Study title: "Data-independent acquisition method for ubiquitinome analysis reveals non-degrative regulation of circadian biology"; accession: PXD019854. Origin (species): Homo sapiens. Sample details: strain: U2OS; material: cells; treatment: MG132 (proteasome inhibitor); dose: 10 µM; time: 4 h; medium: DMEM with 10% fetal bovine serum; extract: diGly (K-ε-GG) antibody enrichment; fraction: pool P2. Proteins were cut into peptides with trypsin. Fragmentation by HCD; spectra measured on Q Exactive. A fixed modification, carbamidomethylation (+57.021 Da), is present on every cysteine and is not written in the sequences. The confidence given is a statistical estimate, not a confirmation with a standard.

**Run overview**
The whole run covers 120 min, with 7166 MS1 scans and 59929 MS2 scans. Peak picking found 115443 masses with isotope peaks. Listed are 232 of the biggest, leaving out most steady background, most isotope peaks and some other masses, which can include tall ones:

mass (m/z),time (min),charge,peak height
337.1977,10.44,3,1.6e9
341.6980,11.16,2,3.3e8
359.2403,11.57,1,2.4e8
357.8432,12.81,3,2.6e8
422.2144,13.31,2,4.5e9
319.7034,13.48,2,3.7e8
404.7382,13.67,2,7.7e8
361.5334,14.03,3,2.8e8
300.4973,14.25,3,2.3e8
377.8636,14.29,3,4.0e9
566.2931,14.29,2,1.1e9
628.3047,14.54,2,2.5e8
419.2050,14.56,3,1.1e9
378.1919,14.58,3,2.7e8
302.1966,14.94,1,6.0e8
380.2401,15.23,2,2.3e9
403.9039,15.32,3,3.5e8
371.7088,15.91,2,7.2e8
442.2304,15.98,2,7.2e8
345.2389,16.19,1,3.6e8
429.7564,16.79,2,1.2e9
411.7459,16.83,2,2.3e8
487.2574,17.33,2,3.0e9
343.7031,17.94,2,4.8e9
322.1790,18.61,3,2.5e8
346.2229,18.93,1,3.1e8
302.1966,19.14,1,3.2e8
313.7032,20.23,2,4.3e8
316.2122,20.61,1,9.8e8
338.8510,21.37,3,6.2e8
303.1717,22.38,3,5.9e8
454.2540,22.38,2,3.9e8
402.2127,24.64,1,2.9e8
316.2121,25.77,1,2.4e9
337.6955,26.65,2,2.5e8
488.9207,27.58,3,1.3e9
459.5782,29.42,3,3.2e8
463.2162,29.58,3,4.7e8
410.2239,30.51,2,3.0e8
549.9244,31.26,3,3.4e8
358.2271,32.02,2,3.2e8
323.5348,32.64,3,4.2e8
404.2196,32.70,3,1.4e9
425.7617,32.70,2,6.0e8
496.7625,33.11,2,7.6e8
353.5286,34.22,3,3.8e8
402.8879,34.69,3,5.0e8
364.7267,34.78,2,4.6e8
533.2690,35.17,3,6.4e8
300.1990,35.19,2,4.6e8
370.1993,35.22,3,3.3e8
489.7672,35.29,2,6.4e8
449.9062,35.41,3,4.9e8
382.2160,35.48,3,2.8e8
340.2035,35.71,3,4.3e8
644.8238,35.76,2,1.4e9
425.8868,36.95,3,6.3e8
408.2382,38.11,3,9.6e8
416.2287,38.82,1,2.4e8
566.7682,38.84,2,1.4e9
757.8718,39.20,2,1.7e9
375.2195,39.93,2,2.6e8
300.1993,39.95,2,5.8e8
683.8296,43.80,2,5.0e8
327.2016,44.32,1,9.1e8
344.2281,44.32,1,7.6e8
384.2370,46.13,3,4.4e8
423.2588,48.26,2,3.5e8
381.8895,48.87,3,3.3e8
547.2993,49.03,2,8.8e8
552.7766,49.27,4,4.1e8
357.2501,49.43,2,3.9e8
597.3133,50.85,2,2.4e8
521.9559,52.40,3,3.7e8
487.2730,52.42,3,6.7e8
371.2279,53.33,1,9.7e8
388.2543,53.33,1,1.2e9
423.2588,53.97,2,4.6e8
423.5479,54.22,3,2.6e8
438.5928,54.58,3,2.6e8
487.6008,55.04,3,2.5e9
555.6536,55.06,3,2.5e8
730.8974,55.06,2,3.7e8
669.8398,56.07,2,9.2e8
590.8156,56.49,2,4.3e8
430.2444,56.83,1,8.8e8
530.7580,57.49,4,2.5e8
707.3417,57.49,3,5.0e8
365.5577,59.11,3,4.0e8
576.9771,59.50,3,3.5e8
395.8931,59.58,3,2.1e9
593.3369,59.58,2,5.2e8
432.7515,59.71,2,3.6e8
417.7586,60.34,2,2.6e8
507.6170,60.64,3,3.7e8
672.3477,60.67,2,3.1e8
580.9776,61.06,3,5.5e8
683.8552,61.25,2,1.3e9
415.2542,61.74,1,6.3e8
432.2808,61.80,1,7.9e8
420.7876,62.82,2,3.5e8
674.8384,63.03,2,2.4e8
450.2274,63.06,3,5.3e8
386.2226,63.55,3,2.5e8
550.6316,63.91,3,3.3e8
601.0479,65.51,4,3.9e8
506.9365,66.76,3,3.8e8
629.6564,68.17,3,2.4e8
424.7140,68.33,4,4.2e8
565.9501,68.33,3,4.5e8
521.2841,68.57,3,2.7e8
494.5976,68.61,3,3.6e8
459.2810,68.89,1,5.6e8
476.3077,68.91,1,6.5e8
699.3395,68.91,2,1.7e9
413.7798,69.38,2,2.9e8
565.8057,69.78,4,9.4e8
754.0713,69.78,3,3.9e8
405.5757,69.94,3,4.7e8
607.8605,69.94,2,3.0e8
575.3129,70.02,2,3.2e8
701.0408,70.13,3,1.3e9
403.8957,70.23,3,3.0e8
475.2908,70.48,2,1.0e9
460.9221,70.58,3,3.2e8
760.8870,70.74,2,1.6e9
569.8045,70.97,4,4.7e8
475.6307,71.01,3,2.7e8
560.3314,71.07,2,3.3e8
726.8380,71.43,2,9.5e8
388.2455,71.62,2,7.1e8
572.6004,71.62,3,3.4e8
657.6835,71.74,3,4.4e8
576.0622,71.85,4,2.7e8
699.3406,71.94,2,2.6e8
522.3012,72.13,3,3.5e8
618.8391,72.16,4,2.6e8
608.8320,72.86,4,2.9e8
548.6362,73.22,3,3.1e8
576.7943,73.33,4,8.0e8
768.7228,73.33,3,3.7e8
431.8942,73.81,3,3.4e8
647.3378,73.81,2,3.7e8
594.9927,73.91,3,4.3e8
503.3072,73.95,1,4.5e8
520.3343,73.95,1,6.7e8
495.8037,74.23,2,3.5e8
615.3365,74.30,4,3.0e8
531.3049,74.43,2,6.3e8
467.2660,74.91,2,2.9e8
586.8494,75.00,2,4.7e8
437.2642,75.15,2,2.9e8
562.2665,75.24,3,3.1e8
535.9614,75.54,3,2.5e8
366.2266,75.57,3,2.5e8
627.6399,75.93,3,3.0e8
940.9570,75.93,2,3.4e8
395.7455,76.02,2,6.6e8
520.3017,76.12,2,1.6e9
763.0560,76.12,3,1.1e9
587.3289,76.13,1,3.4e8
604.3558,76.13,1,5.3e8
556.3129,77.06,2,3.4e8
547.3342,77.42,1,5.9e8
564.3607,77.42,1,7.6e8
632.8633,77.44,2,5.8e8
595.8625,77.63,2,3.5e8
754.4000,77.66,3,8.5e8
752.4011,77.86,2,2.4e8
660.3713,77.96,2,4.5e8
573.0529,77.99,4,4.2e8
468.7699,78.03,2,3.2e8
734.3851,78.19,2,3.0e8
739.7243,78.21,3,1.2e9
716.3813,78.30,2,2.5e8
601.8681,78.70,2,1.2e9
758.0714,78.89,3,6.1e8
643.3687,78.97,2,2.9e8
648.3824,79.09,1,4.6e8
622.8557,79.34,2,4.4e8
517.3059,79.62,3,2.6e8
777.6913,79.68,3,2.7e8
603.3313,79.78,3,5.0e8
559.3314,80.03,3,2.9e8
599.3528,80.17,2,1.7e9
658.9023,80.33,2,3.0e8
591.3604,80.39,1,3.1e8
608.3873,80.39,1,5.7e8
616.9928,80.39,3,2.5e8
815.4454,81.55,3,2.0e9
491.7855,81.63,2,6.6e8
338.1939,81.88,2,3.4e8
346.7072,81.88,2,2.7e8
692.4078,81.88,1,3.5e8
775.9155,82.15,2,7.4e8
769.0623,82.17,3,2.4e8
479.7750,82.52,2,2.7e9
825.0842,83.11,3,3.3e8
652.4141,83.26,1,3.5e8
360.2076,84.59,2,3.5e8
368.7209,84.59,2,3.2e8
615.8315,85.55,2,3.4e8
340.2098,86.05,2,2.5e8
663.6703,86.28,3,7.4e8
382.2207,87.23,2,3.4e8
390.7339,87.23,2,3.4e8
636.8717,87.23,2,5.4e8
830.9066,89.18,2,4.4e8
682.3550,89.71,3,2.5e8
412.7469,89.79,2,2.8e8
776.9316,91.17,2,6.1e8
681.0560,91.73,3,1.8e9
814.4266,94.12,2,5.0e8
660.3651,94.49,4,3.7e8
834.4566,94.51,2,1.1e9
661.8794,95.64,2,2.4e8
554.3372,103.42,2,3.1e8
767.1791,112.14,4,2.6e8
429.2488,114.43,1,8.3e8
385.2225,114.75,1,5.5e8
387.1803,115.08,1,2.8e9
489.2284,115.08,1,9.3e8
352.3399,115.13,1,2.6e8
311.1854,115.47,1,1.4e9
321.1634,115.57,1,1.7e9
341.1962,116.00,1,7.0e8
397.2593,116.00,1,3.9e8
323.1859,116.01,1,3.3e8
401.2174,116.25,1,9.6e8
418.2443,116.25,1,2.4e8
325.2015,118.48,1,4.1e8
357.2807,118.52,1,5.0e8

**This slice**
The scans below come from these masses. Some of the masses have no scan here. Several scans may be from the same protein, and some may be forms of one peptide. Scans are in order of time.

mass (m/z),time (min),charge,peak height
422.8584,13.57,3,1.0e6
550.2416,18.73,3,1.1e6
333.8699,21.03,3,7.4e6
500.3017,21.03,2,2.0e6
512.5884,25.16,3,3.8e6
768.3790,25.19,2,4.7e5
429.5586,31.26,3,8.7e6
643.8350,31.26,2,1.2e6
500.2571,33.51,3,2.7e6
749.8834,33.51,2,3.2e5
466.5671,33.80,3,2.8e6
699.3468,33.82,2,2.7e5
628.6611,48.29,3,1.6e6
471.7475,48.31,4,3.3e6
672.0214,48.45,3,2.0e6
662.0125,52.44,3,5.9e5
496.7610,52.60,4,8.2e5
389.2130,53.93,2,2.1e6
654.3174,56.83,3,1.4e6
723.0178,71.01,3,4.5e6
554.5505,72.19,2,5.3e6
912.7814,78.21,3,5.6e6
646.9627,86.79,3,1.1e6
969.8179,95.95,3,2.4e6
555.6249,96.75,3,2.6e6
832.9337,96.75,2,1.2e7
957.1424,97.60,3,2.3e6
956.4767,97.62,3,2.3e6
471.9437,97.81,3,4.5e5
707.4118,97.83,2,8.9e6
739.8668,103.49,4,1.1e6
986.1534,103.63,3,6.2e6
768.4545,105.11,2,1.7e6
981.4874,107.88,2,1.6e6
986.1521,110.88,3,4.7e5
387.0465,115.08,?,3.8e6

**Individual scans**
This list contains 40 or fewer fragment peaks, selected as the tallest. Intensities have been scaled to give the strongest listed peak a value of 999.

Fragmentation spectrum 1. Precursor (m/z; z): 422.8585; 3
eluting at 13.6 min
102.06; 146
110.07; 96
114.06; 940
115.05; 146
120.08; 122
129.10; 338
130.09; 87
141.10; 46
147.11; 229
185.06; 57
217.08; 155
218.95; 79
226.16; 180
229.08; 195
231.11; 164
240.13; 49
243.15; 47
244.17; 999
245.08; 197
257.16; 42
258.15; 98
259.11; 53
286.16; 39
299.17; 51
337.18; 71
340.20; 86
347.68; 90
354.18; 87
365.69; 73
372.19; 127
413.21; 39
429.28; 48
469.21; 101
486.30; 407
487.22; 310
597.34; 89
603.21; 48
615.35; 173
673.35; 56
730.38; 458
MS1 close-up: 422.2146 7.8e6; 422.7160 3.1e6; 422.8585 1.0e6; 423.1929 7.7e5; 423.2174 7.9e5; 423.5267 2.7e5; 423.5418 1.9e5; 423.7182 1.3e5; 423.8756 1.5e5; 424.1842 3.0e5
Identified fragments: nothing assigned
Match: no reliable match

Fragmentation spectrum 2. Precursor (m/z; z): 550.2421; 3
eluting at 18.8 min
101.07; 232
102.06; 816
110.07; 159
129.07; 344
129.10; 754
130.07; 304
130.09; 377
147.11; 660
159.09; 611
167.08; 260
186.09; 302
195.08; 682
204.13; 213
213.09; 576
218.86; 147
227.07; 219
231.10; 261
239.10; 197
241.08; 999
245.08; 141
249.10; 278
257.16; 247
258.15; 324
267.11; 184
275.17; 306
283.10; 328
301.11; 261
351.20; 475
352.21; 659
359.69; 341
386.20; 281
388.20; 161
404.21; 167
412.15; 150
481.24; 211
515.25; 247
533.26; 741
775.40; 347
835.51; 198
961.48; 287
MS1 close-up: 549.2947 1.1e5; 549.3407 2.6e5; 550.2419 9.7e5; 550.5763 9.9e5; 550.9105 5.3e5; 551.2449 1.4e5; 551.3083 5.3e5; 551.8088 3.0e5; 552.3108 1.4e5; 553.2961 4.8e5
Identified fragments: 147.11: y1 +K, 275.17: y2 +Q, 404.21: y3 +E, 533.26: y4 +E, 775.40: y5 +K[+114.0429], 388.20: y5++, 961.48: y6 +W, 481.24: y6++, 129.10: y1-H2O, 130.09: y1-NH3, 257.16: y2-H2O, 258.15: y2-NH3, 386.20: y3-H2O, 515.25: y4-H2O, 241.08: b2-H2O, 102.06: a1, 231.10: a2, 186.09: internal GQ, 227.07: internal ED-H2O, 245.08: internal ED, 301.11: internal DGQ, 101.07: imm(Q), 159.09: imm(W)
Match: EEEDGQWK[+114.0429]EEQK
Reliability: 0.99

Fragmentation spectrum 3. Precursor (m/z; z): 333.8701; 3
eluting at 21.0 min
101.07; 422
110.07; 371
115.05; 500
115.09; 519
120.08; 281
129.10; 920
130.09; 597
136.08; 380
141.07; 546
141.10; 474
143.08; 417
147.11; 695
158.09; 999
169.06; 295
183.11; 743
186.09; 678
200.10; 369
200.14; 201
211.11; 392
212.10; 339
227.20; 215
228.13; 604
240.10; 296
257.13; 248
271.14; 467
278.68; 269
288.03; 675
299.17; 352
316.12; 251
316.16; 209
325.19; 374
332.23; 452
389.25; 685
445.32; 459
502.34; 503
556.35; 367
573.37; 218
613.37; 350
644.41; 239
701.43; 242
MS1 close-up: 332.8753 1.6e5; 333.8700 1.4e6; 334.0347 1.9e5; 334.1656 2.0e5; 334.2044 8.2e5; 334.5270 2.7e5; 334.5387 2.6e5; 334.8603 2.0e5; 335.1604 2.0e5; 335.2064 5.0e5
Identified fragments: 147.11: y1 +K, 389.25: y2 +K[+114.0429], 502.34: y3 +L, 701.43: y5 +AQ, 228.13: b2 +LN, 299.17: b3 +A, 129.10: y1-H2O, 130.09: y1-NH3, 613.37: y4-NH3, 211.11: b2-NH3, 200.14: a2, 257.13: internal NAA, 271.14: internal AAQ, 101.07: imm(Q)
Match: LNAAQLK[+114.0429]K
Reliability: 0.99

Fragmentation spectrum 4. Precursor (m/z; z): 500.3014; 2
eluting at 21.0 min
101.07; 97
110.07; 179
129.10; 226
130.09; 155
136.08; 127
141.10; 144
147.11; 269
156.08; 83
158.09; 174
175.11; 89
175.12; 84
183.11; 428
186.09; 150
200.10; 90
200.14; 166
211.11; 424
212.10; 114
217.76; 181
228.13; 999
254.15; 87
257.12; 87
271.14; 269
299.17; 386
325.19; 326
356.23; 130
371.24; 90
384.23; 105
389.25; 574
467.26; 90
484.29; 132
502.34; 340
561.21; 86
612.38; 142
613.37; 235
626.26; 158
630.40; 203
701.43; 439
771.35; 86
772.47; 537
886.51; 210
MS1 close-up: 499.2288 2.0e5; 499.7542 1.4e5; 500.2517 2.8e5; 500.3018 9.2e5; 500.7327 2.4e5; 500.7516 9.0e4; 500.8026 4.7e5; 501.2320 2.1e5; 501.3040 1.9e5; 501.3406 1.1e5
Same neutral mass as scan 3, in a different charge state and at about the same time. Shared peaks include that scan's b2, b3, y1, y2, y3 and y5.
Identified fragments: 147.11: y1 +K, 389.25: y2 +K[+114.0429], 502.34: y3 +L, 630.40: y4 +Q, 701.43: y5 +A, 772.47: y6 +A, 886.51: y7 +N, 228.13: b2 +LN, 299.17: b3 +A, 129.10: y1-H2O, 130.09: y1-NH3, 371.24: y2-H2O, 612.38: y4-H2O, 613.37: y4-NH3, 211.11: b2-NH3, 200.14: a2, 158.09: internal NA-CO, 186.09: internal NA, 200.10: internal AQ, 257.12: internal NAA, 271.14: internal AAQ, 356.23: internal LK[+114.0429], 384.23: internal AAQL, 484.29: internal QLK[+114.0429], 101.07: imm(Q)
Match: LNAAQLK[+114.0429]K
Reliability: 0.99

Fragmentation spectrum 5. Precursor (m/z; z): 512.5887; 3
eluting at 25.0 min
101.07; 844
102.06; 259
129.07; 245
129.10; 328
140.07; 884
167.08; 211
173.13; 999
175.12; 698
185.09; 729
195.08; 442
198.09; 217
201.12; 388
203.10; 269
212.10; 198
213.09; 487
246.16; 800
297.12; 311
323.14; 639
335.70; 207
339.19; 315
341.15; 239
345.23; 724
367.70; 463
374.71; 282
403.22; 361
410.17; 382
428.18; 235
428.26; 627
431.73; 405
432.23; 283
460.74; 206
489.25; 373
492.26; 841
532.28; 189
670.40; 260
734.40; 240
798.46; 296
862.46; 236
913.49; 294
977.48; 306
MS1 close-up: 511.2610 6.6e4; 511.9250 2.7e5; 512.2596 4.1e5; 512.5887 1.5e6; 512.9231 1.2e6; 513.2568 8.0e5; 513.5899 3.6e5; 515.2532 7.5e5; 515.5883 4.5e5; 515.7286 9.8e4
Identified fragments: 175.12: y1 +R, 246.16: y2 +A, 345.23: y3 +V, 492.26: y4 +M[+15.9949], 734.40: y5 +K[+114.0429], 367.70: y5++, 403.22: y6++ +A, 862.46: y7 +G, 431.73: y7++, 977.48: y8 +D, 489.25: y8++, 428.26: y4-CH4SO, 670.40: y5-CH4SO, 335.70: y5-CH4SO++, 798.46: y7-CH4SO, 913.49: y8-CH4SO, 213.09: b2-H2O, 341.15: b3-H2O, 428.18: b4-H2O, 102.06: a1, 203.10: a2, 129.07: internal GA, 173.13: internal SL-CO, 201.12: internal SL, 101.07: imm(Q)
Match: ETQSLDGAK[+114.0429]M[+15.9949]VAR
Reliability: 0.99

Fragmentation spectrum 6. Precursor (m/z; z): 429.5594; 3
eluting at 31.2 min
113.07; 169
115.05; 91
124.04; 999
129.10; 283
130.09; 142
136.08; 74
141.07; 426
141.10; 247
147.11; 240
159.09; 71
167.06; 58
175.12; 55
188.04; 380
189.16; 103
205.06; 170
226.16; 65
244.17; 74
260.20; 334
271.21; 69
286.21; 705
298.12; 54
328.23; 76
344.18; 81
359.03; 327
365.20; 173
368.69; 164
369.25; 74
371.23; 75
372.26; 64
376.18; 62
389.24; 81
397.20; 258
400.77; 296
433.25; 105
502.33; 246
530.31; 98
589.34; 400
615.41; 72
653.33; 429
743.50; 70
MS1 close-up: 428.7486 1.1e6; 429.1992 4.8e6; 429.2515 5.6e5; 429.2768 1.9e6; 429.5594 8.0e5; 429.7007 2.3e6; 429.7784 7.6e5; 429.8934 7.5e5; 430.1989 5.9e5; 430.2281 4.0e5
Identified fragments: 175.12: y1 +R, 530.31: y4 +QNL, 159.09: imm(W)
Match: VDNWK[+114.0429]QNLR
Reliability: 0.90

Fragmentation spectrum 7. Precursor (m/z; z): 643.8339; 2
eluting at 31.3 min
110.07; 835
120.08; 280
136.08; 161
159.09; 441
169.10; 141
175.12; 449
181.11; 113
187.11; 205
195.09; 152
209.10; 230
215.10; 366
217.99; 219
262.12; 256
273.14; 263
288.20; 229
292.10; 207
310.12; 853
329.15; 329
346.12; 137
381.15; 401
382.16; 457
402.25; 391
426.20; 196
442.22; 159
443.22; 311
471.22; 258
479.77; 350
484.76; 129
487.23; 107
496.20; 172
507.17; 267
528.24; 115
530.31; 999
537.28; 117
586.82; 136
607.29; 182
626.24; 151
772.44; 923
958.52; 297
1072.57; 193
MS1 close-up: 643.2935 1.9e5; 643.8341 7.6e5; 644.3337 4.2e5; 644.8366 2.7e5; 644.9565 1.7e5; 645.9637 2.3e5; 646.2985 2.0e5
Identified fragments: 175.12: y1 +R, 288.20: y2 +L, 402.25: y3 +N, 530.31: y4 +Q, 772.44: y5 +K[+114.0429], 958.52: y6 +W, 479.77: y6++, 1072.57: y7 +N, 215.10: b2 +VD, 329.15: b3 +N, 187.11: a2, 159.09: imm(W)
Match: VDNWK[+114.0429]QNLR
Reliability: 0.99

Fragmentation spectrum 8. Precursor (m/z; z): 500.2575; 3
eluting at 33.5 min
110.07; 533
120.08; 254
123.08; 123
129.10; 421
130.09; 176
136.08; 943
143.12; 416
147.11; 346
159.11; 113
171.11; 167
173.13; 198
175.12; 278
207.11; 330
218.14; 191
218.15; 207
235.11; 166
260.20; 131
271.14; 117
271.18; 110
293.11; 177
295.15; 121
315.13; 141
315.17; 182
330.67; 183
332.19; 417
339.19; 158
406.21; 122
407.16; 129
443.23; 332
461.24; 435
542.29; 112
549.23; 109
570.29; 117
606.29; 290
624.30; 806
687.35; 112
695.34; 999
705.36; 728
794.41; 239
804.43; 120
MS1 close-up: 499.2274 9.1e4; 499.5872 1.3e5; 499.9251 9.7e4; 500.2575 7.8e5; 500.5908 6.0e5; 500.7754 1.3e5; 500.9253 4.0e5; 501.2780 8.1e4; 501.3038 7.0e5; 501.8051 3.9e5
Identified fragments: 147.11: y1 +K, 218.15: y2 +A, 332.19: y3 +N, 461.24: y4 +E, 624.30: y5 +Y, 695.34: y6 +A, 794.41: y7 +V, 406.21: b2 +YK[+114.0429], 606.29: b4 +EA, 705.36: b5 +V, 804.43: b6 +V, 129.10: y1-H2O, 130.09: y1-NH3, 315.17: y3-NH3, 443.23: y4-H2O, 687.35: b5-H2O, 143.12: internal AV-CO, 171.11: internal AV, 207.11: internal AY-CO, 235.11: internal AY, 293.11: internal YE, 315.13: internal ENA, 407.16: internal YEN, 542.29: internal K[+114.0429]EAV, 136.08: imm(Y)
Match: YK[+114.0429]EAVVAYENAK
Reliability: 0.99

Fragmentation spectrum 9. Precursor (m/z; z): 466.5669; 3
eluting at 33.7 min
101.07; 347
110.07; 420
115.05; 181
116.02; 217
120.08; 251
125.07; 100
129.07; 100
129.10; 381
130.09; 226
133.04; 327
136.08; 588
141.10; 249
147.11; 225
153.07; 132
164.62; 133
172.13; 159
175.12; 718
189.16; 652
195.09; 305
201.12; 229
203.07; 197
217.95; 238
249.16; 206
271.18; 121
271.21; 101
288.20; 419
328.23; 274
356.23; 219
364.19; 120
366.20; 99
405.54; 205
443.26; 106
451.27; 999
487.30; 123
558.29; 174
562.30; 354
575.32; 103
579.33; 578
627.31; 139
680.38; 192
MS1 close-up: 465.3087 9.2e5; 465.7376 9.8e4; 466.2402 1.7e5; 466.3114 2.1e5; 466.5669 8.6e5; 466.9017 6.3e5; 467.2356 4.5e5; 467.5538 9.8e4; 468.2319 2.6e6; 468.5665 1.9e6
Identified fragments: 175.12: y1 +R, 288.20: y2 +L, 451.27: y3 +Y, 579.33: y4 +Q, 680.38: y5 +T, 356.23: b2 +K[+114.0429]I, 443.26: b3 +S, 558.29: b4 +D, 271.18: y2-NH3, 562.30: y4-NH3, 328.23: a2, 201.12: internal IS, 203.07: internal SD, 101.07: imm(Q), 133.04: imm(C(cam)), 136.08: imm(Y)
Match: K[+114.0429]ISDCTQYLR
Reliability: 0.99

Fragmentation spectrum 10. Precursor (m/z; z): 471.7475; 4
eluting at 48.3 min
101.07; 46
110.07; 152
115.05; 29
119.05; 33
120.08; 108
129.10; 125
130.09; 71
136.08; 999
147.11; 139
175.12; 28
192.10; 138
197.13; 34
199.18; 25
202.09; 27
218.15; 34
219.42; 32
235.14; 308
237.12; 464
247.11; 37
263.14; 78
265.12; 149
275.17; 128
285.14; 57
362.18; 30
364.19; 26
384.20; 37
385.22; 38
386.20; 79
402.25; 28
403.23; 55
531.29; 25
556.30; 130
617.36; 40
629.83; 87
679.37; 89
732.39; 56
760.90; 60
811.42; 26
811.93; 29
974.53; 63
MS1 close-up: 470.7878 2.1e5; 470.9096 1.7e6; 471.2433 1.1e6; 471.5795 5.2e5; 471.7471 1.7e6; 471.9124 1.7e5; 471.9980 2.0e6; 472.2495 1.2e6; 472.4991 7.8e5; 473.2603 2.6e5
Identified fragments: 147.11: y1 +K, 218.15: y2 +A, 275.17: y3 +G, 403.23: y4 +Q, 617.36: y6 +TI, 732.39: y7 +D, 974.53: y8 +K[+114.0429], 556.30: y9++ +H, 629.83: y10++ +F, 679.37: y11++ +V, 760.90: y12++ +Y, 811.42: y13++ +T, 263.14: b2 +VY, 364.19: b3 +T, 129.10: y1-H2O, 130.09: y1-NH3, 385.22: y4-H2O, 386.20: y4-NH3, 235.14: a2, 237.12: internal YT-CO, 247.11: internal YT-H2O, 265.12: internal YT, 285.14: internal FH, 384.20: internal VFH, 101.07: imm(Q), 110.07: imm(H), 120.08: imm(F), 136.08: imm(Y), 811.93: y13++ isotope
Match: VYTYVFHK[+114.0429]DTIQGAK
Reliability: 0.99

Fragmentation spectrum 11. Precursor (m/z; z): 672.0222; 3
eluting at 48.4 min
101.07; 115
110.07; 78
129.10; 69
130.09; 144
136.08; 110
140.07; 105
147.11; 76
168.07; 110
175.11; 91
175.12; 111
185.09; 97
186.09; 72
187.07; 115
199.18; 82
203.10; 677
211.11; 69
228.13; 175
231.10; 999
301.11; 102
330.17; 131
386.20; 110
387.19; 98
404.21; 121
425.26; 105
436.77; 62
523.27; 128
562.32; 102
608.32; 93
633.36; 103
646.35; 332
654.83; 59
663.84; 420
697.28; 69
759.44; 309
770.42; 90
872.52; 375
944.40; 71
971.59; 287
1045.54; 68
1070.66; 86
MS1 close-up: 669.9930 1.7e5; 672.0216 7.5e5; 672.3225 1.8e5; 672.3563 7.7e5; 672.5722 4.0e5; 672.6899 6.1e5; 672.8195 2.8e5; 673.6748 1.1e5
Identified fragments: 147.11: y1 +K, 404.21: y3 +QE, 646.35: y4 +K[+114.0429], 759.44: y5 +I, 872.52: y6 +L, 436.77: y6++, 971.59: y7 +V, 1070.66: y8 +V, 231.10: b2 +TE, 330.17: b3 +V, 944.40: b9, 129.10: y1-H2O, 130.09: y1-NH3, 386.20: y3-H2O, 387.19: y3-NH3, 203.10: a2, 186.09: internal QG, 187.07: internal GE, 228.13: internal VQ, 301.11: internal DGQ, 101.07: imm(Q)
Match: TEVQGEDGQVVLIK[+114.0429]QEK
Reliability: 0.99

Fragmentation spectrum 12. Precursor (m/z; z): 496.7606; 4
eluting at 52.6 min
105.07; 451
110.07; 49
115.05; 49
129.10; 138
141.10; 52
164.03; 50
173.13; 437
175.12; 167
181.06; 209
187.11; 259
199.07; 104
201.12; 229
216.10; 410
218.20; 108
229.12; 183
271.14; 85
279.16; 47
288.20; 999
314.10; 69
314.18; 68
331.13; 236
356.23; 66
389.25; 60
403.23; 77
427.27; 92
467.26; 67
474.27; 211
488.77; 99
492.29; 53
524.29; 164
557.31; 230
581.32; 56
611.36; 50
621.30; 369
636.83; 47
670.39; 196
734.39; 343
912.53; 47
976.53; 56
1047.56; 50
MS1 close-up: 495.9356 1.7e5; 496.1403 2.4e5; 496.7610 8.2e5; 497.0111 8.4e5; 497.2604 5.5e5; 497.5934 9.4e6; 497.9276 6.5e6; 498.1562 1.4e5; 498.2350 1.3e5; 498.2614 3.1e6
Identified fragments: 389.25: y2 +K[+114.0429]K, 201.12: b2 +TV, 129.10: y1-H2O, 173.13: a2, 110.07: imm(H)
Match: TVDVSDM[+15.9949]GPSHIINIK[+114.0429]K
Reliability: 0.50
Alternatives: TVDVSDM[+15.9949]GPSHIINIKK[+114.0429] (0.10)
Same sequence; the site is what is uncertain.

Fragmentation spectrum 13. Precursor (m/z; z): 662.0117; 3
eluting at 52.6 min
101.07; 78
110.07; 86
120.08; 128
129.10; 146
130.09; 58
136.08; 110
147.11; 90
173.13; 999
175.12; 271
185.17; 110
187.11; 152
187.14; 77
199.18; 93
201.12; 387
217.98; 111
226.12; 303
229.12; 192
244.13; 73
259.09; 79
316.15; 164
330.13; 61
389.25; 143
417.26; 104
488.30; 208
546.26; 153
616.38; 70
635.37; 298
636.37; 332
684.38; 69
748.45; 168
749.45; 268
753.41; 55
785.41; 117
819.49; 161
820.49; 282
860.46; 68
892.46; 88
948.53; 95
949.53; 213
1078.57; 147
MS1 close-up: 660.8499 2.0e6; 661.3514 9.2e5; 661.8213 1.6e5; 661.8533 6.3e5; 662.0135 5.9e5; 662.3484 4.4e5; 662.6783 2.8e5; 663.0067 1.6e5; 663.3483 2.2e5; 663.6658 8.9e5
Identified fragments: 147.11: y1 +K, 389.25: y2 +K[+114.0429], 616.38: y4 +NI, 684.38: y11++, 785.41: y13++ +SD, 892.46: y15++ +DV, 201.12: b2 +TV, 316.15: b3 +D, 129.10: y1-H2O, 130.09: y1-NH3, 753.41: y13-CH4SO++, 860.46: y15-CH4SO++, 173.13: a2, 110.07: imm(H)
Match: TVDVSDM[+15.9949]GPSHIINIK[+114.0429]K
Reliability: 0.90

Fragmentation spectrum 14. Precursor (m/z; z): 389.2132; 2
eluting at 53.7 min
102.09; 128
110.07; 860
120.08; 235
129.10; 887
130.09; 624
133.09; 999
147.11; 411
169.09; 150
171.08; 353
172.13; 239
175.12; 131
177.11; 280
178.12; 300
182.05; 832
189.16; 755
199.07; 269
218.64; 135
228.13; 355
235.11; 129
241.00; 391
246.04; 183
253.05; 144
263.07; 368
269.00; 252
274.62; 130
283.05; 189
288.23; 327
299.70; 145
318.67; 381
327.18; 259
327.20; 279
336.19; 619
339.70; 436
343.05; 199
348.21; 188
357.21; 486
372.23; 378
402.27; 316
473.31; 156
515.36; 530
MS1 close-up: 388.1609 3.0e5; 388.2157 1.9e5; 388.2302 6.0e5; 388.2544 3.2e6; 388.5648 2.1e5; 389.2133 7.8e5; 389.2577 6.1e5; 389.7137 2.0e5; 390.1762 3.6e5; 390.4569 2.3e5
Identified fragments: 147.11: y1 +K, 402.27: y4 +AAL, 515.36: y5 +L, 263.07: b2 +DM[+15.9949], 129.10: y1-H2O, 130.09: y1-NH3, 199.07: b2-CH4SO, 357.21: precursor-CH4SO++
Match: DM[+15.9949]LAALK
Reliability: 0.60

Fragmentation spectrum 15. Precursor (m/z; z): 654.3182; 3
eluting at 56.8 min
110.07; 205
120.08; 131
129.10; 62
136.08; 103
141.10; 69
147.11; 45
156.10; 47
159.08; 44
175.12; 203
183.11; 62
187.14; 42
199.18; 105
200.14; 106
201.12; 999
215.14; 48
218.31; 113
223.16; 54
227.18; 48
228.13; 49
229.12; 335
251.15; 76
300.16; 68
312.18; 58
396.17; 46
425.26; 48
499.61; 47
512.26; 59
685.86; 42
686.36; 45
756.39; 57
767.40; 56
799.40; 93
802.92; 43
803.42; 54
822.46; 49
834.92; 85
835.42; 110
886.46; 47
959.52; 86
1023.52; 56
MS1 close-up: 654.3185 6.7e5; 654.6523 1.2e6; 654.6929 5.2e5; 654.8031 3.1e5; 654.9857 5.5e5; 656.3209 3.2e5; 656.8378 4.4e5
Identified fragments: 175.12: y1 +R, 312.18: y2 +H, 425.26: y3 +I, 886.46: y7, 1023.52: y8 +H, 512.26: y8++, 685.86: y11++ +AYL, 229.12: b2 +DI, 300.16: b3 +A, 822.46: y7-CH4SO, 959.52: y8-CH4SO, 201.12: a2, 159.08: internal AS, 199.18: internal II-CO, 200.14: internal NI-CO, 223.16: internal LH-CO, 227.18: internal II, 228.13: internal NI, 251.15: internal LH, 110.07: imm(H), 136.08: imm(Y), 686.36: y11++ isotope
Match: DIASGM[+15.9949]AYLHSM[+15.9949]NIIHR
Reliability: 0.99

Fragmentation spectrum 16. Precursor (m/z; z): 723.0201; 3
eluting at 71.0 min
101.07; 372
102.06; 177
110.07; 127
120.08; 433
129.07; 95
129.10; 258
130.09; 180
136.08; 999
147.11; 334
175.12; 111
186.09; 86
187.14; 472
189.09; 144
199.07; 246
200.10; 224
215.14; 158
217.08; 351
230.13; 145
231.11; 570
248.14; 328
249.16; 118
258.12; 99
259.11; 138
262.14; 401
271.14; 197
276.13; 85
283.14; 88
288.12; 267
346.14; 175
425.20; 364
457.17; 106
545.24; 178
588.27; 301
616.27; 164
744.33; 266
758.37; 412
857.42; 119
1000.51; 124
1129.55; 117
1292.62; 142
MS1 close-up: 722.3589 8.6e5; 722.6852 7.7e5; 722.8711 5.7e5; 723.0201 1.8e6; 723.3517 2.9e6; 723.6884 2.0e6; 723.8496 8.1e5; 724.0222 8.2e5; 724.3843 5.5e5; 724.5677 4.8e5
Identified fragments: 147.11: y1 +K, 262.14: y2 +D, 425.20: y3 +Y, 588.27: y4 +Y, 758.37: y6 +GL, 1000.51: y7 +K[+114.0429], 1129.55: y8 +E, 1292.62: y9 +Y, 276.13: b2 +QF, 129.10: y1-H2O, 130.09: y1-NH3, 258.12: b2-H2O, 259.11: b2-NH3, 346.14: b3-NH3, 545.24: b5-H2O, 616.27: b6-H2O, 744.33: b7-H2O, 857.42: b8-H2O, 101.07: a1, 248.14: a2, 189.09: internal SE-CO, 199.07: internal SE-H2O, 200.10: internal AQ, 217.08: internal SE, 271.14: internal AAQ, 288.12: internal SEA, 102.06: imm(E), 120.08: imm(F), 136.08: imm(Y)
Match: QFSEAAQLYEK[+114.0429]GLYYDK
Reliability: 0.99

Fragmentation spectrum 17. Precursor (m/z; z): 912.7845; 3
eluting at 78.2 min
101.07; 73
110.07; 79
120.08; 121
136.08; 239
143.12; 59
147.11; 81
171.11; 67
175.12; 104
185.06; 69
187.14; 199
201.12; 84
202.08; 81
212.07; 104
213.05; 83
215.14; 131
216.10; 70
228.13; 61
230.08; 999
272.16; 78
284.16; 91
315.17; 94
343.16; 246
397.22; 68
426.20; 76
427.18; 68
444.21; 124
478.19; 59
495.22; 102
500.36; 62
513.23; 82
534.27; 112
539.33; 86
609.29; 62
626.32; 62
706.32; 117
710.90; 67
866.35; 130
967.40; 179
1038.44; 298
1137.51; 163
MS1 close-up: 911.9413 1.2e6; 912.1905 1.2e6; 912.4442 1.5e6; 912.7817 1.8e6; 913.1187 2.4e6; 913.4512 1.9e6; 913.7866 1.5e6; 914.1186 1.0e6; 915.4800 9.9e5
Identified fragments: 147.11: y1 +K, 534.27: y4 +NCI, 706.32: y6 +GD, 866.35: y7 +C, 967.40: y8 +T, 1038.44: y9 +A, 1137.51: y10 +V, 230.08: b2 +DN, 343.16: b3 +L, 444.21: b4 +T, 212.07: b2-H2O, 213.05: b2-NH3, 426.20: b4-H2O, 427.18: b4-NH3, 513.23: b5-H2O, 626.32: b6-H2O, 202.08: a2, 315.17: a3, 143.12: internal AV-CO, 171.11: internal AV, 187.14: internal LT-CO, 201.12: internal SI, 215.14: internal LT, 216.10: internal SQ, 228.13: internal NL, 272.16: internal SIA, 101.07: imm(Q)
Match: DNLTSIAVSQTLNK[+114.0429]VATCGDNCIK
Reliability: 0.90

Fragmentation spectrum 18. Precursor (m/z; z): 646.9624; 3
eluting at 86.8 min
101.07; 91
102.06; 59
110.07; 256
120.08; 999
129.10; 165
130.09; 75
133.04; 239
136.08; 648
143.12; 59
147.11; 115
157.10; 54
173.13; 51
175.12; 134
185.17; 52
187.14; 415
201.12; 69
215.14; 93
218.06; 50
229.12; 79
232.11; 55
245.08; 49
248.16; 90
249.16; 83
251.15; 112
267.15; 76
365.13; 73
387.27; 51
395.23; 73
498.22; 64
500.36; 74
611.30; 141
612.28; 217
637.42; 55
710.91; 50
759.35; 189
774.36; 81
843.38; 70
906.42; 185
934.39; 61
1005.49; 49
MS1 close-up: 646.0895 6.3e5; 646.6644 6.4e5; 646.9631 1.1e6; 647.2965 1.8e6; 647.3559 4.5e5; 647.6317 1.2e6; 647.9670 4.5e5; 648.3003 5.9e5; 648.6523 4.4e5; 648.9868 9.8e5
Identified fragments: 147.11: y1 +K, 248.16: y2 +T, 395.23: y3 +F, 612.28: y5 +GC, 759.35: y6 +F, 906.42: y7 +F, 1005.49: y8 +V, 251.15: b2 +LH, 498.22: b4 +SC, 611.30: b5 +L, 774.36: b6 +Y, 934.39: b7 +C, 129.10: y1-H2O, 130.09: y1-NH3, 218.06: internal GC, 365.13: internal FGC, 110.07: imm(H), 120.08: imm(F), 133.04: imm(C(cam)), 136.08: imm(Y)
Match: LHSCLYCVFFGCFTK
Reliability: 0.99

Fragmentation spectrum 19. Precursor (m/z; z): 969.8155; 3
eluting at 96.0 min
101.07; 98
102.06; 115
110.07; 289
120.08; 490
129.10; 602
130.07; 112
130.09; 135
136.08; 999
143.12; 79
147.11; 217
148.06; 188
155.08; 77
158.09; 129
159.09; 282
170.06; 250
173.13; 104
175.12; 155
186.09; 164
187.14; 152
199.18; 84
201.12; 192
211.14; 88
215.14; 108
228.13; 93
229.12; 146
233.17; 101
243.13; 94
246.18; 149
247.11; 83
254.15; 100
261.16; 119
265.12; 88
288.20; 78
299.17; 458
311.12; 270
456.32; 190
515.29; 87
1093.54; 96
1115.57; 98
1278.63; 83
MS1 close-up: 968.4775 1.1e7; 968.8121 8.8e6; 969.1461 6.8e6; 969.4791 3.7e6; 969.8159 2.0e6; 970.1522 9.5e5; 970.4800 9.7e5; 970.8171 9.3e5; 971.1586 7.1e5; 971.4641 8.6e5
Identified fragments: 148.06: y1 +E, 311.12: y2 +Y, 1093.54: y8, 515.29: b5, 1115.57: b11, 1278.63: b12 +Y, 254.15: b3-H2O, 299.17: b6-NH3++, 101.07: imm(Q), 102.06: imm(E), 110.07: imm(H), 120.08: imm(F), 136.08: imm(Y)
Match: ASIKDVLDSEGYLLFYHKQFLEYE
Reliability: 0.85

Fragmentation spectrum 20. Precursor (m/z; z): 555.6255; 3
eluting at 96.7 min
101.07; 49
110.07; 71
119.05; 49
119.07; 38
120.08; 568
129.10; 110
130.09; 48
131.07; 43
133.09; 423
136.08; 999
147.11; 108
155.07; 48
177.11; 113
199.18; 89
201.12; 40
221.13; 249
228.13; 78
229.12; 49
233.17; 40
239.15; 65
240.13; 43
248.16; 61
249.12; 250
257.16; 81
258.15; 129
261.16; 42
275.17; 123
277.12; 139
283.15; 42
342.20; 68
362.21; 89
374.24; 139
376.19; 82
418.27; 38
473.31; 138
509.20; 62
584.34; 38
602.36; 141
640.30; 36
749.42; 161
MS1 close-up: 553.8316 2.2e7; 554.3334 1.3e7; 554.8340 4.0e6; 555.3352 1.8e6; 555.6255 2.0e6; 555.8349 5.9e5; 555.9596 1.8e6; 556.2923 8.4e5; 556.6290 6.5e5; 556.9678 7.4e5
Identified fragments: 147.11: y1 +K, 275.17: y2 +Q, 374.24: y3 +V, 473.31: y4 +V, 602.36: y5 +E, 749.42: y6 +F, 249.12: b2 +TF, 362.21: b3 +I, 129.10: y1-H2O, 130.09: y1-NH3, 257.16: y2-H2O, 258.15: y2-NH3, 584.34: y5-H2O, 221.13: a2, 201.12: internal ID-CO, 228.13: internal VQ, 229.12: internal ID, 233.17: internal FI-CO, 261.16: internal FI, 277.12: internal FE, 342.20: internal IID, 376.19: internal FEV, 101.07: imm(Q), 120.08: imm(F), 136.08: imm(Y)
Match: TFIIDYYFEVVQK
Reliability: 0.99

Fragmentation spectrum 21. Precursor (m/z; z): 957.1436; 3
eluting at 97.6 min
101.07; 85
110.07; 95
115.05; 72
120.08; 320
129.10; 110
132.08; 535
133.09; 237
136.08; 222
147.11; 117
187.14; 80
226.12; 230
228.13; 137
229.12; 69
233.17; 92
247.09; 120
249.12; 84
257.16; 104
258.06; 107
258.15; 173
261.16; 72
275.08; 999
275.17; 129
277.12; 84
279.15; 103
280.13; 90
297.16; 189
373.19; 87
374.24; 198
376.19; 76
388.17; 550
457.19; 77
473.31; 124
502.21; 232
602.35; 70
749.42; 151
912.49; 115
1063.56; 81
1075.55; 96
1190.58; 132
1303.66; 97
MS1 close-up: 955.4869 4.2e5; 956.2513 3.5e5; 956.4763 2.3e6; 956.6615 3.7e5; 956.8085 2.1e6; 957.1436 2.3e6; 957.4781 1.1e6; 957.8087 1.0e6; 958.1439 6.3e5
Identified fragments: 147.11: y1 +K, 275.17: y2 +Q, 374.24: y3 +V, 473.31: y4 +V, 602.35: y5 +E, 749.42: y6 +F, 912.49: y7 +Y, 1075.55: y8 +Y, 1190.58: y9 +D, 1303.66: y10 +I, 275.08: b2 +NC, 388.17: b3 +L, 502.21: b4 +N, 129.10: y1-H2O, 257.16: y2-H2O, 258.15: y2-NH3, 258.06: b2-NH3, 247.09: a2, 226.12: internal PQ, 228.13: internal LN, 229.12: internal ID, 233.17: internal FI-CO, 249.12: internal TF, 261.16: internal FI, 277.12: internal FE, 373.19: internal PQF, 376.19: internal FEV, 101.07: imm(Q), 120.08: imm(F), 136.08: imm(Y)
Match: NCLNPQFSK[+114.0429]TFIIDYYFEVVQK with an M+2 precursor
Reliability: 0.98

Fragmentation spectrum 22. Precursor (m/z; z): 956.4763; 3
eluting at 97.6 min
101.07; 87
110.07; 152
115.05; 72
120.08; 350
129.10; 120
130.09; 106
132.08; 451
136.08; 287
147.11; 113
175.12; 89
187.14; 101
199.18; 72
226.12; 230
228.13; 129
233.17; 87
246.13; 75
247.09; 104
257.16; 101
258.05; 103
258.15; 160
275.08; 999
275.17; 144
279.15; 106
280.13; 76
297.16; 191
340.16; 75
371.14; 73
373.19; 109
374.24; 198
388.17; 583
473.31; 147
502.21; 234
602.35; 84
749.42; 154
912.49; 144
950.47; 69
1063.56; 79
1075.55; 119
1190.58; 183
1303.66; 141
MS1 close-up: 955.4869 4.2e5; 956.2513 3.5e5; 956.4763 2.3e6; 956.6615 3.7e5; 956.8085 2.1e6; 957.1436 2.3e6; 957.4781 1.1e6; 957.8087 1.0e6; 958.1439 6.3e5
Compared with scan 20, the neutral mass is about 1202.55 Da heavier. Recurring here: that scan's y1, y2, y3, y4, y5 and y6.
Identified fragments: 147.11: y1 +K, 275.17: y2 +Q, 374.24: y3 +V, 473.31: y4 +V, 602.35: y5 +E, 749.42: y6 +F, 912.49: y7 +Y, 1075.55: y8 +Y, 1190.58: y9 +D, 1303.66: y10 +I, 275.08: b2 +NC, 388.17: b3 +L, 502.21: b4 +N, 129.10: y1-H2O, 130.09: y1-NH3, 257.16: y2-H2O, 258.15: y2-NH3, 258.05: b2-NH3, 371.14: b3-NH3, 247.09: a2, 950.47: precursor-H2O+++, 226.12: internal PQ, 228.13: internal LN, 340.16: internal NPQ, 373.19: internal PQF, 101.07: imm(Q), 120.08: imm(F), 136.08: imm(Y)
Match: NCLNPQFSK[+114.0429]TFIIDYYFEVVQK
Reliability: 0.99

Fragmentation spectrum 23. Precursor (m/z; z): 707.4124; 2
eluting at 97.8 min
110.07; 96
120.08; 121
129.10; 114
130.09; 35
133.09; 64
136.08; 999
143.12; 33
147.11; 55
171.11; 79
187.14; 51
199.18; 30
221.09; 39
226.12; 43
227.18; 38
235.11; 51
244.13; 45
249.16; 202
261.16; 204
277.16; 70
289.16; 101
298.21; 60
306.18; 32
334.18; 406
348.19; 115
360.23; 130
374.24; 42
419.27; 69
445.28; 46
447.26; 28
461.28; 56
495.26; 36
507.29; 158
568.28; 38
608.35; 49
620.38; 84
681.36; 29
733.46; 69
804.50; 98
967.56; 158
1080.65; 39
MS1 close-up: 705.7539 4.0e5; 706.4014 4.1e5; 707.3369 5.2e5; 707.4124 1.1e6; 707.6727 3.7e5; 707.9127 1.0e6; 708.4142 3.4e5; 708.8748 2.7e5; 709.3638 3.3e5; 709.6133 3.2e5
Identified fragments: 147.11: y1 +K, 261.16: y2 +N, 360.23: y3 +V, 507.29: y4 +F, 620.38: y5 +L, 733.46: y6 +L, 804.50: y7 +A, 967.56: y8 +Y, 1080.65: y9 +I, 171.11: b2 +IG, 334.18: b3 +Y, 447.26: b4 +I, 681.36: b6 +YA, 129.10: y1-H2O, 130.09: y1-NH3, 244.13: y2-NH3, 143.12: a2, 306.18: a3, 419.27: a4, 199.18: internal LL-CO, 221.09: internal GY, 227.18: internal LL, 235.11: internal YA, 249.16: internal YI-CO, 277.16: internal YI, 298.21: internal ALL, 348.19: internal IYA, 374.24: internal LLF, 445.28: internal ALLF, 461.28: internal IYAL, 120.08: imm(F), 136.08: imm(Y)
Match: IGYIYALLFVNK
Reliability: 0.99

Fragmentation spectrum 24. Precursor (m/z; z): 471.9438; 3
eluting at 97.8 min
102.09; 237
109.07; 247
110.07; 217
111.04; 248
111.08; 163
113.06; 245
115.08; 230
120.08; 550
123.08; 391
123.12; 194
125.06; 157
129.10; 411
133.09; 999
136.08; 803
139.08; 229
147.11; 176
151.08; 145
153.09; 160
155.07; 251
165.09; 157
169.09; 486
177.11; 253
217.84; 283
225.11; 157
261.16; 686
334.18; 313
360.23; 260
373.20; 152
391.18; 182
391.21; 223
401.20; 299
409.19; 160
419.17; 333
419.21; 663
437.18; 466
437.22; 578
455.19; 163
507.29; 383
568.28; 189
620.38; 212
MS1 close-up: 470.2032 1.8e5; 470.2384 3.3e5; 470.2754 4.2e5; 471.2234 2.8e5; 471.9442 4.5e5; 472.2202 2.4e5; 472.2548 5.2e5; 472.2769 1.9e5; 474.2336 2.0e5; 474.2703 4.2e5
The same neutral mass as scan 23, at another charge and at about the same time. The peaks in common include that scan's b3, y1, y2, y3, y4 and y5.
Identified fragments: 147.11: y1 +K, 261.16: y2 +N, 360.23: y3 +V, 507.29: y4 +F, 620.38: y5 +L, 334.18: b3 +IGY, 129.10: y1-H2O, 120.08: imm(F), 136.08: imm(Y)
Match: IGYIYALLFVNK
Reliability: 0.99

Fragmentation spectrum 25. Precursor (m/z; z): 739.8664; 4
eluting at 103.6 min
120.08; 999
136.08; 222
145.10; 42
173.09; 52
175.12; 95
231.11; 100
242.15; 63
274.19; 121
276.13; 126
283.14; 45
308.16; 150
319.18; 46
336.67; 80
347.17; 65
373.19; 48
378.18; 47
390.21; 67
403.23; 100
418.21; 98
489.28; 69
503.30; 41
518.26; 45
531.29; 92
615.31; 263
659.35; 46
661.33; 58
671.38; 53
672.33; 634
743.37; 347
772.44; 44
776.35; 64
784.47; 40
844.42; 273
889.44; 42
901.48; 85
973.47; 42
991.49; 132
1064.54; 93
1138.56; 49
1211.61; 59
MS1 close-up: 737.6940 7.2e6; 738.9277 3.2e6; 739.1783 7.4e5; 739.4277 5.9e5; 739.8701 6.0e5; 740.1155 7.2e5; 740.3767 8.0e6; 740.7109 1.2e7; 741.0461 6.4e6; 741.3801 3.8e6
Identified fragments: 175.12: y1 +R, 489.28: y5, 661.33: y7 +GD, 776.35: y8 +D, 889.44: y9 +L, 671.38: b6, 784.47: b7 +I, 120.08: imm(F)
Match: LPM[+15.9949]SIIIVGVGGADFSAM[+15.9949]EFLDGDGGSLR
Reliability: 0.90

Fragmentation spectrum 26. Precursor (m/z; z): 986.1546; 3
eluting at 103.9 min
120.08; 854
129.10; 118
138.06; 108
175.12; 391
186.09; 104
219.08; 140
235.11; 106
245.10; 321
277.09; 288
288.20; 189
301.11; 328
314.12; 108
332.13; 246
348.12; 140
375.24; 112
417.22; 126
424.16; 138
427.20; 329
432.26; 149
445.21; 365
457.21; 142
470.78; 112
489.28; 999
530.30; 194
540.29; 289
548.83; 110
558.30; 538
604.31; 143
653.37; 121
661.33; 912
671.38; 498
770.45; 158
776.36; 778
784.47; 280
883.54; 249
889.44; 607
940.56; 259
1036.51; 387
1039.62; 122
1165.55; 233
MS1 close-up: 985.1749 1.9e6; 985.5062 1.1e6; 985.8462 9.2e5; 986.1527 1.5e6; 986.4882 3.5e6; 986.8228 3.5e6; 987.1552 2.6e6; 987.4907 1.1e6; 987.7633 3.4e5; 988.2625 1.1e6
Same neutral mass as scan 25, in a different charge state and at about the same time. Recurring here: scan 25's b6, b7, y1, y5, y7, y8 and y9.
Identified fragments: 175.12: y1 +R, 288.20: y2 +L, 375.24: y3 +S, 432.26: y4 +G, 489.28: y5 +G, 604.31: y6 +D, 661.33: y7 +G, 776.36: y8 +D, 889.44: y9 +L, 1036.51: y10 +F, 1165.55: y11 +E, 445.21: b4, 558.30: b5 +I, 671.38: b6 +I, 784.47: b7 +I, 883.54: b8 +V, 940.56: b9 +G, 1039.62: b10 +V, 427.20: b4-H2O, 540.29: b5-H2O, 653.37: b6-H2O, 417.22: a4, 530.30: a5, 186.09: internal GGA, 219.08: internal AM[+15.9949], 235.11: internal FS, 245.10: internal PM[+15.9949], 277.09: internal M[+15.9949]E, 301.11: internal GGAD, 314.12: internal PM[+15.9949]S-H2O, 332.13: internal PM[+15.9949]S, 348.12: internal AM[+15.9949]E, 424.16: internal M[+15.9949]EF, 120.08: imm(F)
Match: LPM[+15.9949]SIIIVGVGGADFSAM[+15.9949]EFLDGDGGSLR
Reliability: 0.99

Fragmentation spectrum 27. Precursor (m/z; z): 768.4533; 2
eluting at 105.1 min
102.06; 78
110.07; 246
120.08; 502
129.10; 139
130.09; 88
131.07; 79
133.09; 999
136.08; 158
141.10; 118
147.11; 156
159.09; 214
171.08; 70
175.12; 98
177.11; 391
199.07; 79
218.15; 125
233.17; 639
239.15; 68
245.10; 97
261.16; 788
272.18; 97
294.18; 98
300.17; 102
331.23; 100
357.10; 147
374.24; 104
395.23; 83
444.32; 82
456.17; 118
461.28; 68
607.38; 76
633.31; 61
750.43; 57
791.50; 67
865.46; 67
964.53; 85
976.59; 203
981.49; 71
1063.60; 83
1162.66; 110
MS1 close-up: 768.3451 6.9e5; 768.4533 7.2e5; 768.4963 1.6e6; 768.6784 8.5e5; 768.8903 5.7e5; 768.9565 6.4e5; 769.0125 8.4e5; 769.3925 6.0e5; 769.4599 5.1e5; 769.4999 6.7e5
Identified fragments: 147.11: y1 +K, 218.15: y2 +A, 331.23: y3 +I, 444.32: y4 +I, 607.38: y5 +Y, 791.50: y7 +AL, 976.59: y9 +GQ, 1162.66: y10 +W, 261.16: b2 +LF, 374.24: b3 +L, 129.10: y1-H2O, 130.09: y1-NH3, 233.17: a2, 272.18: internal LW-CO, 300.17: internal LW, 461.28: internal ALYI, 120.08: imm(F), 136.08: imm(Y), 159.09: imm(W)
Match: LFLWGQALYIIAK
Reliability: 0.99

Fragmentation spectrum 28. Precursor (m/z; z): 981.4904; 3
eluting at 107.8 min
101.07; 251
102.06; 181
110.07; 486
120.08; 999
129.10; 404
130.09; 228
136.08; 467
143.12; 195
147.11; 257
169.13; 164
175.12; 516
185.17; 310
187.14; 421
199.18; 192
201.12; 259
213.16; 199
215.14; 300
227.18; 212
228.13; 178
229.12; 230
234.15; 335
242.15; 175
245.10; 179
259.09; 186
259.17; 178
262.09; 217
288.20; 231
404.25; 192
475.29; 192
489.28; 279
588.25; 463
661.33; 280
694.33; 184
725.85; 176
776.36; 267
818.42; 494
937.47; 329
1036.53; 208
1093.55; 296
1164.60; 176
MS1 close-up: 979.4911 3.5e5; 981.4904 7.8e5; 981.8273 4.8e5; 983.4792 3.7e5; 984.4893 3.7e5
Identified fragments: 175.12: y1 +R, 288.20: y2 +L, 489.28: y5 +GGS, 661.33: y7 +GD, 776.36: y8 +D, 102.06: imm(E), 120.08: imm(F)
Match: LPMSIIIVGVGGADFSAM[+15.9949]EFLDGDGGSLR with an M+2 precursor
Reliability: 0.45
Alternatives: LPM[+15.9949]SIIIVGVGGADFSAMEFLDGDGGSLR with an M+2 precursor (0.15)
Same sequence; the site is what is uncertain.

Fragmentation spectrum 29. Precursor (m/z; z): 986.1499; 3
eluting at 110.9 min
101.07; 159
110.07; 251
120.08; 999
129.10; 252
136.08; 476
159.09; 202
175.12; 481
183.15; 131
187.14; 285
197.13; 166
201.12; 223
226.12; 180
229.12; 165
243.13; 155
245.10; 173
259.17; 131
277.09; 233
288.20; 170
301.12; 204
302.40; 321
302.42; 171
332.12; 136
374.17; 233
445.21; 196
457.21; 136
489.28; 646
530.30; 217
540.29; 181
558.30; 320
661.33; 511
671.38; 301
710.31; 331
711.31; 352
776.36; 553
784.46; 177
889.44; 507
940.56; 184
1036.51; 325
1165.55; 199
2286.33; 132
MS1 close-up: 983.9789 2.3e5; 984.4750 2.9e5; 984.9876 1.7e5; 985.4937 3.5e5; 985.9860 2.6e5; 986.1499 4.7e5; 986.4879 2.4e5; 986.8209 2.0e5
The same neutral mass as scan 25, in a different charge state, but 7 min later. The peaks in common include that scan's b6, b7, y1, y5, y7, y8 and y9.
Identified fragments: 175.12: y1 +R, 288.20: y2 +L, 489.28: y5 +GGS, 661.33: y7 +GD, 776.36: y8 +D, 889.44: y9 +L, 1036.51: y10 +F, 1165.55: y11 +E, 445.21: b4, 558.30: b5 +I, 671.38: b6 +I, 784.46: b7 +I, 940.56: b9 +VG, 540.29: b5-H2O, 183.15: a2, 530.30: a5, 201.12: internal SI, 229.12: internal LD, 245.10: internal PM[+15.9949], 277.09: internal M[+15.9949]E, 301.12: internal GGAD, 120.08: imm(F)
Match: LPM[+15.9949]SIIIVGVGGADFSAM[+15.9949]EFLDGDGGSLR
Reliability: 0.90

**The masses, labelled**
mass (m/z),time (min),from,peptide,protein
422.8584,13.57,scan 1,not assigned,-
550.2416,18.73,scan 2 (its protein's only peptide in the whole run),EEEDGQWK[+114.0429]EEQK,SEC13 (rests on one peptide)
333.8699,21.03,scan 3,LNAAQLK[+114.0429]K,WDR19
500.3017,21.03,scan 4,LNAAQLK[+114.0429]K,WDR19
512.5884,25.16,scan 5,ETQSLDGAK[+114.0429]M[+15.9949]VAR,WDR19
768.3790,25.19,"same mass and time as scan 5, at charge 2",ETQSLDGAK[+114.0429]M[+15.9949]VAR,WDR19
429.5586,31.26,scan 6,VDNWK[+114.0429]QNLR,USP22
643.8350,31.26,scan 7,VDNWK[+114.0429]QNLR,USP22
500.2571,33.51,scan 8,YK[+114.0429]EAVVAYENAK,WDR19
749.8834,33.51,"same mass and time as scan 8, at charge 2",YK[+114.0429]EAVVAYENAK,WDR19
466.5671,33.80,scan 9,K[+114.0429]ISDCTQYLR,WDR19
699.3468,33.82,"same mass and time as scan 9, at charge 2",K[+114.0429]ISDCTQYLR,WDR19
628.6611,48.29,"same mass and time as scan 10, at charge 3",VYTYVFHK[+114.0429]DTIQGAK,WDR19
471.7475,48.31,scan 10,VYTYVFHK[+114.0429]DTIQGAK,WDR19
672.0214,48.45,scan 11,TEVQGEDGQVVLIK[+114.0429]QEK,POLR3D
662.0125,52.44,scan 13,TVDVSDM[+15.9949]GPSHIINIK[+114.0429]K,POLR3D
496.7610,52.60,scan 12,TVDVSDM[+15.9949]GPSHIINIK[+114.0429]K (uncertain),"POLR3D, if the peptide is right"
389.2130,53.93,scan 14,DM[+15.9949]LAALK (uncertain),"PHKB (or a close relative), if the peptide is right"
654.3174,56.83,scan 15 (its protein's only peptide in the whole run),DIASGM[+15.9949]AYLHSM[+15.9949]NIIHR,LIMK1 (rests on one peptide)
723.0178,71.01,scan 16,QFSEAAQLYEK[+114.0429]GLYYDK,WDR19
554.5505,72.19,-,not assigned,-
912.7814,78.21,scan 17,DNLTSIAVSQTLNK[+114.0429]VATCGDNCIK,WDR19
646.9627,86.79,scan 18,LHSCLYCVFFGCFTK,USP22
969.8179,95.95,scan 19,ASIKDVLDSEGYLLFYHKQFLEYE,USP22
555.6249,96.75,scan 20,TFIIDYYFEVVQK,CPNE3
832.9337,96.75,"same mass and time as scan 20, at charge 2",TFIIDYYFEVVQK,CPNE3
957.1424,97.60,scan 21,NCLNPQFSK[+114.0429]TFIIDYYFEVVQK with an M+2 precursor,CPNE3
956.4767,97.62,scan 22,NCLNPQFSK[+114.0429]TFIIDYYFEVVQK,CPNE3
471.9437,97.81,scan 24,IGYIYALLFVNK,LANCL1
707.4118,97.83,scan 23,IGYIYALLFVNK,LANCL1
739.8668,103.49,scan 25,LPM[+15.9949]SIIIVGVGGADFSAM[+15.9949]EFLDGDGGSLR,CPNE3
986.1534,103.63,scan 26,LPM[+15.9949]SIIIVGVGGADFSAM[+15.9949]EFLDGDGGSLR,CPNE3
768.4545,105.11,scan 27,LFLWGQALYIIAK,PHKB
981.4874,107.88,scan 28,LPMSIIIVGVGGADFSAM[+15.9949]EFLDGDGGSLR with an M+2 precursor (only a guess),"CPNE3, if the peptide is right"
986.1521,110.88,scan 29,LPM[+15.9949]SIIIVGVGGADFSAM[+15.9949]EFLDGDGGSLR,CPNE3
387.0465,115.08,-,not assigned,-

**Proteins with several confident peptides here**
- Scans 3, 4, 5, 8, 9, 10, 16 and 17: 7 peptides of WD repeat-containing protein 19 (WDR19, Q8NEZ3). These scans cover residues 276-299, 581-595, 855-871, 911-922, 947-959 and 1321-1337 of its 1342 residues.
- Scans 6, 7, 18 and 19: 3 peptides of Ubiquitin carboxyl-terminal hydrolase 22 (USP22, Q9UPT9). These scans cover residues 31-39, 73-87 and 502-525 of its 525 residues.
- Scans 11 and 13: 2 peptides of DNA-directed RNA polymerase III subunit RPC4 (POLR3D, P05423). These scans cover residues 126-142 and 289-305 of its 398 residues. Scan 12 may belong here too.
- Scans 20, 21, 22, 25, 26 and 29: 3 peptides of Copine-3 (CPNE3, O75131). These scans cover residues 53-74 and 447-475 of its 537 residues. Scan 28 may belong here too.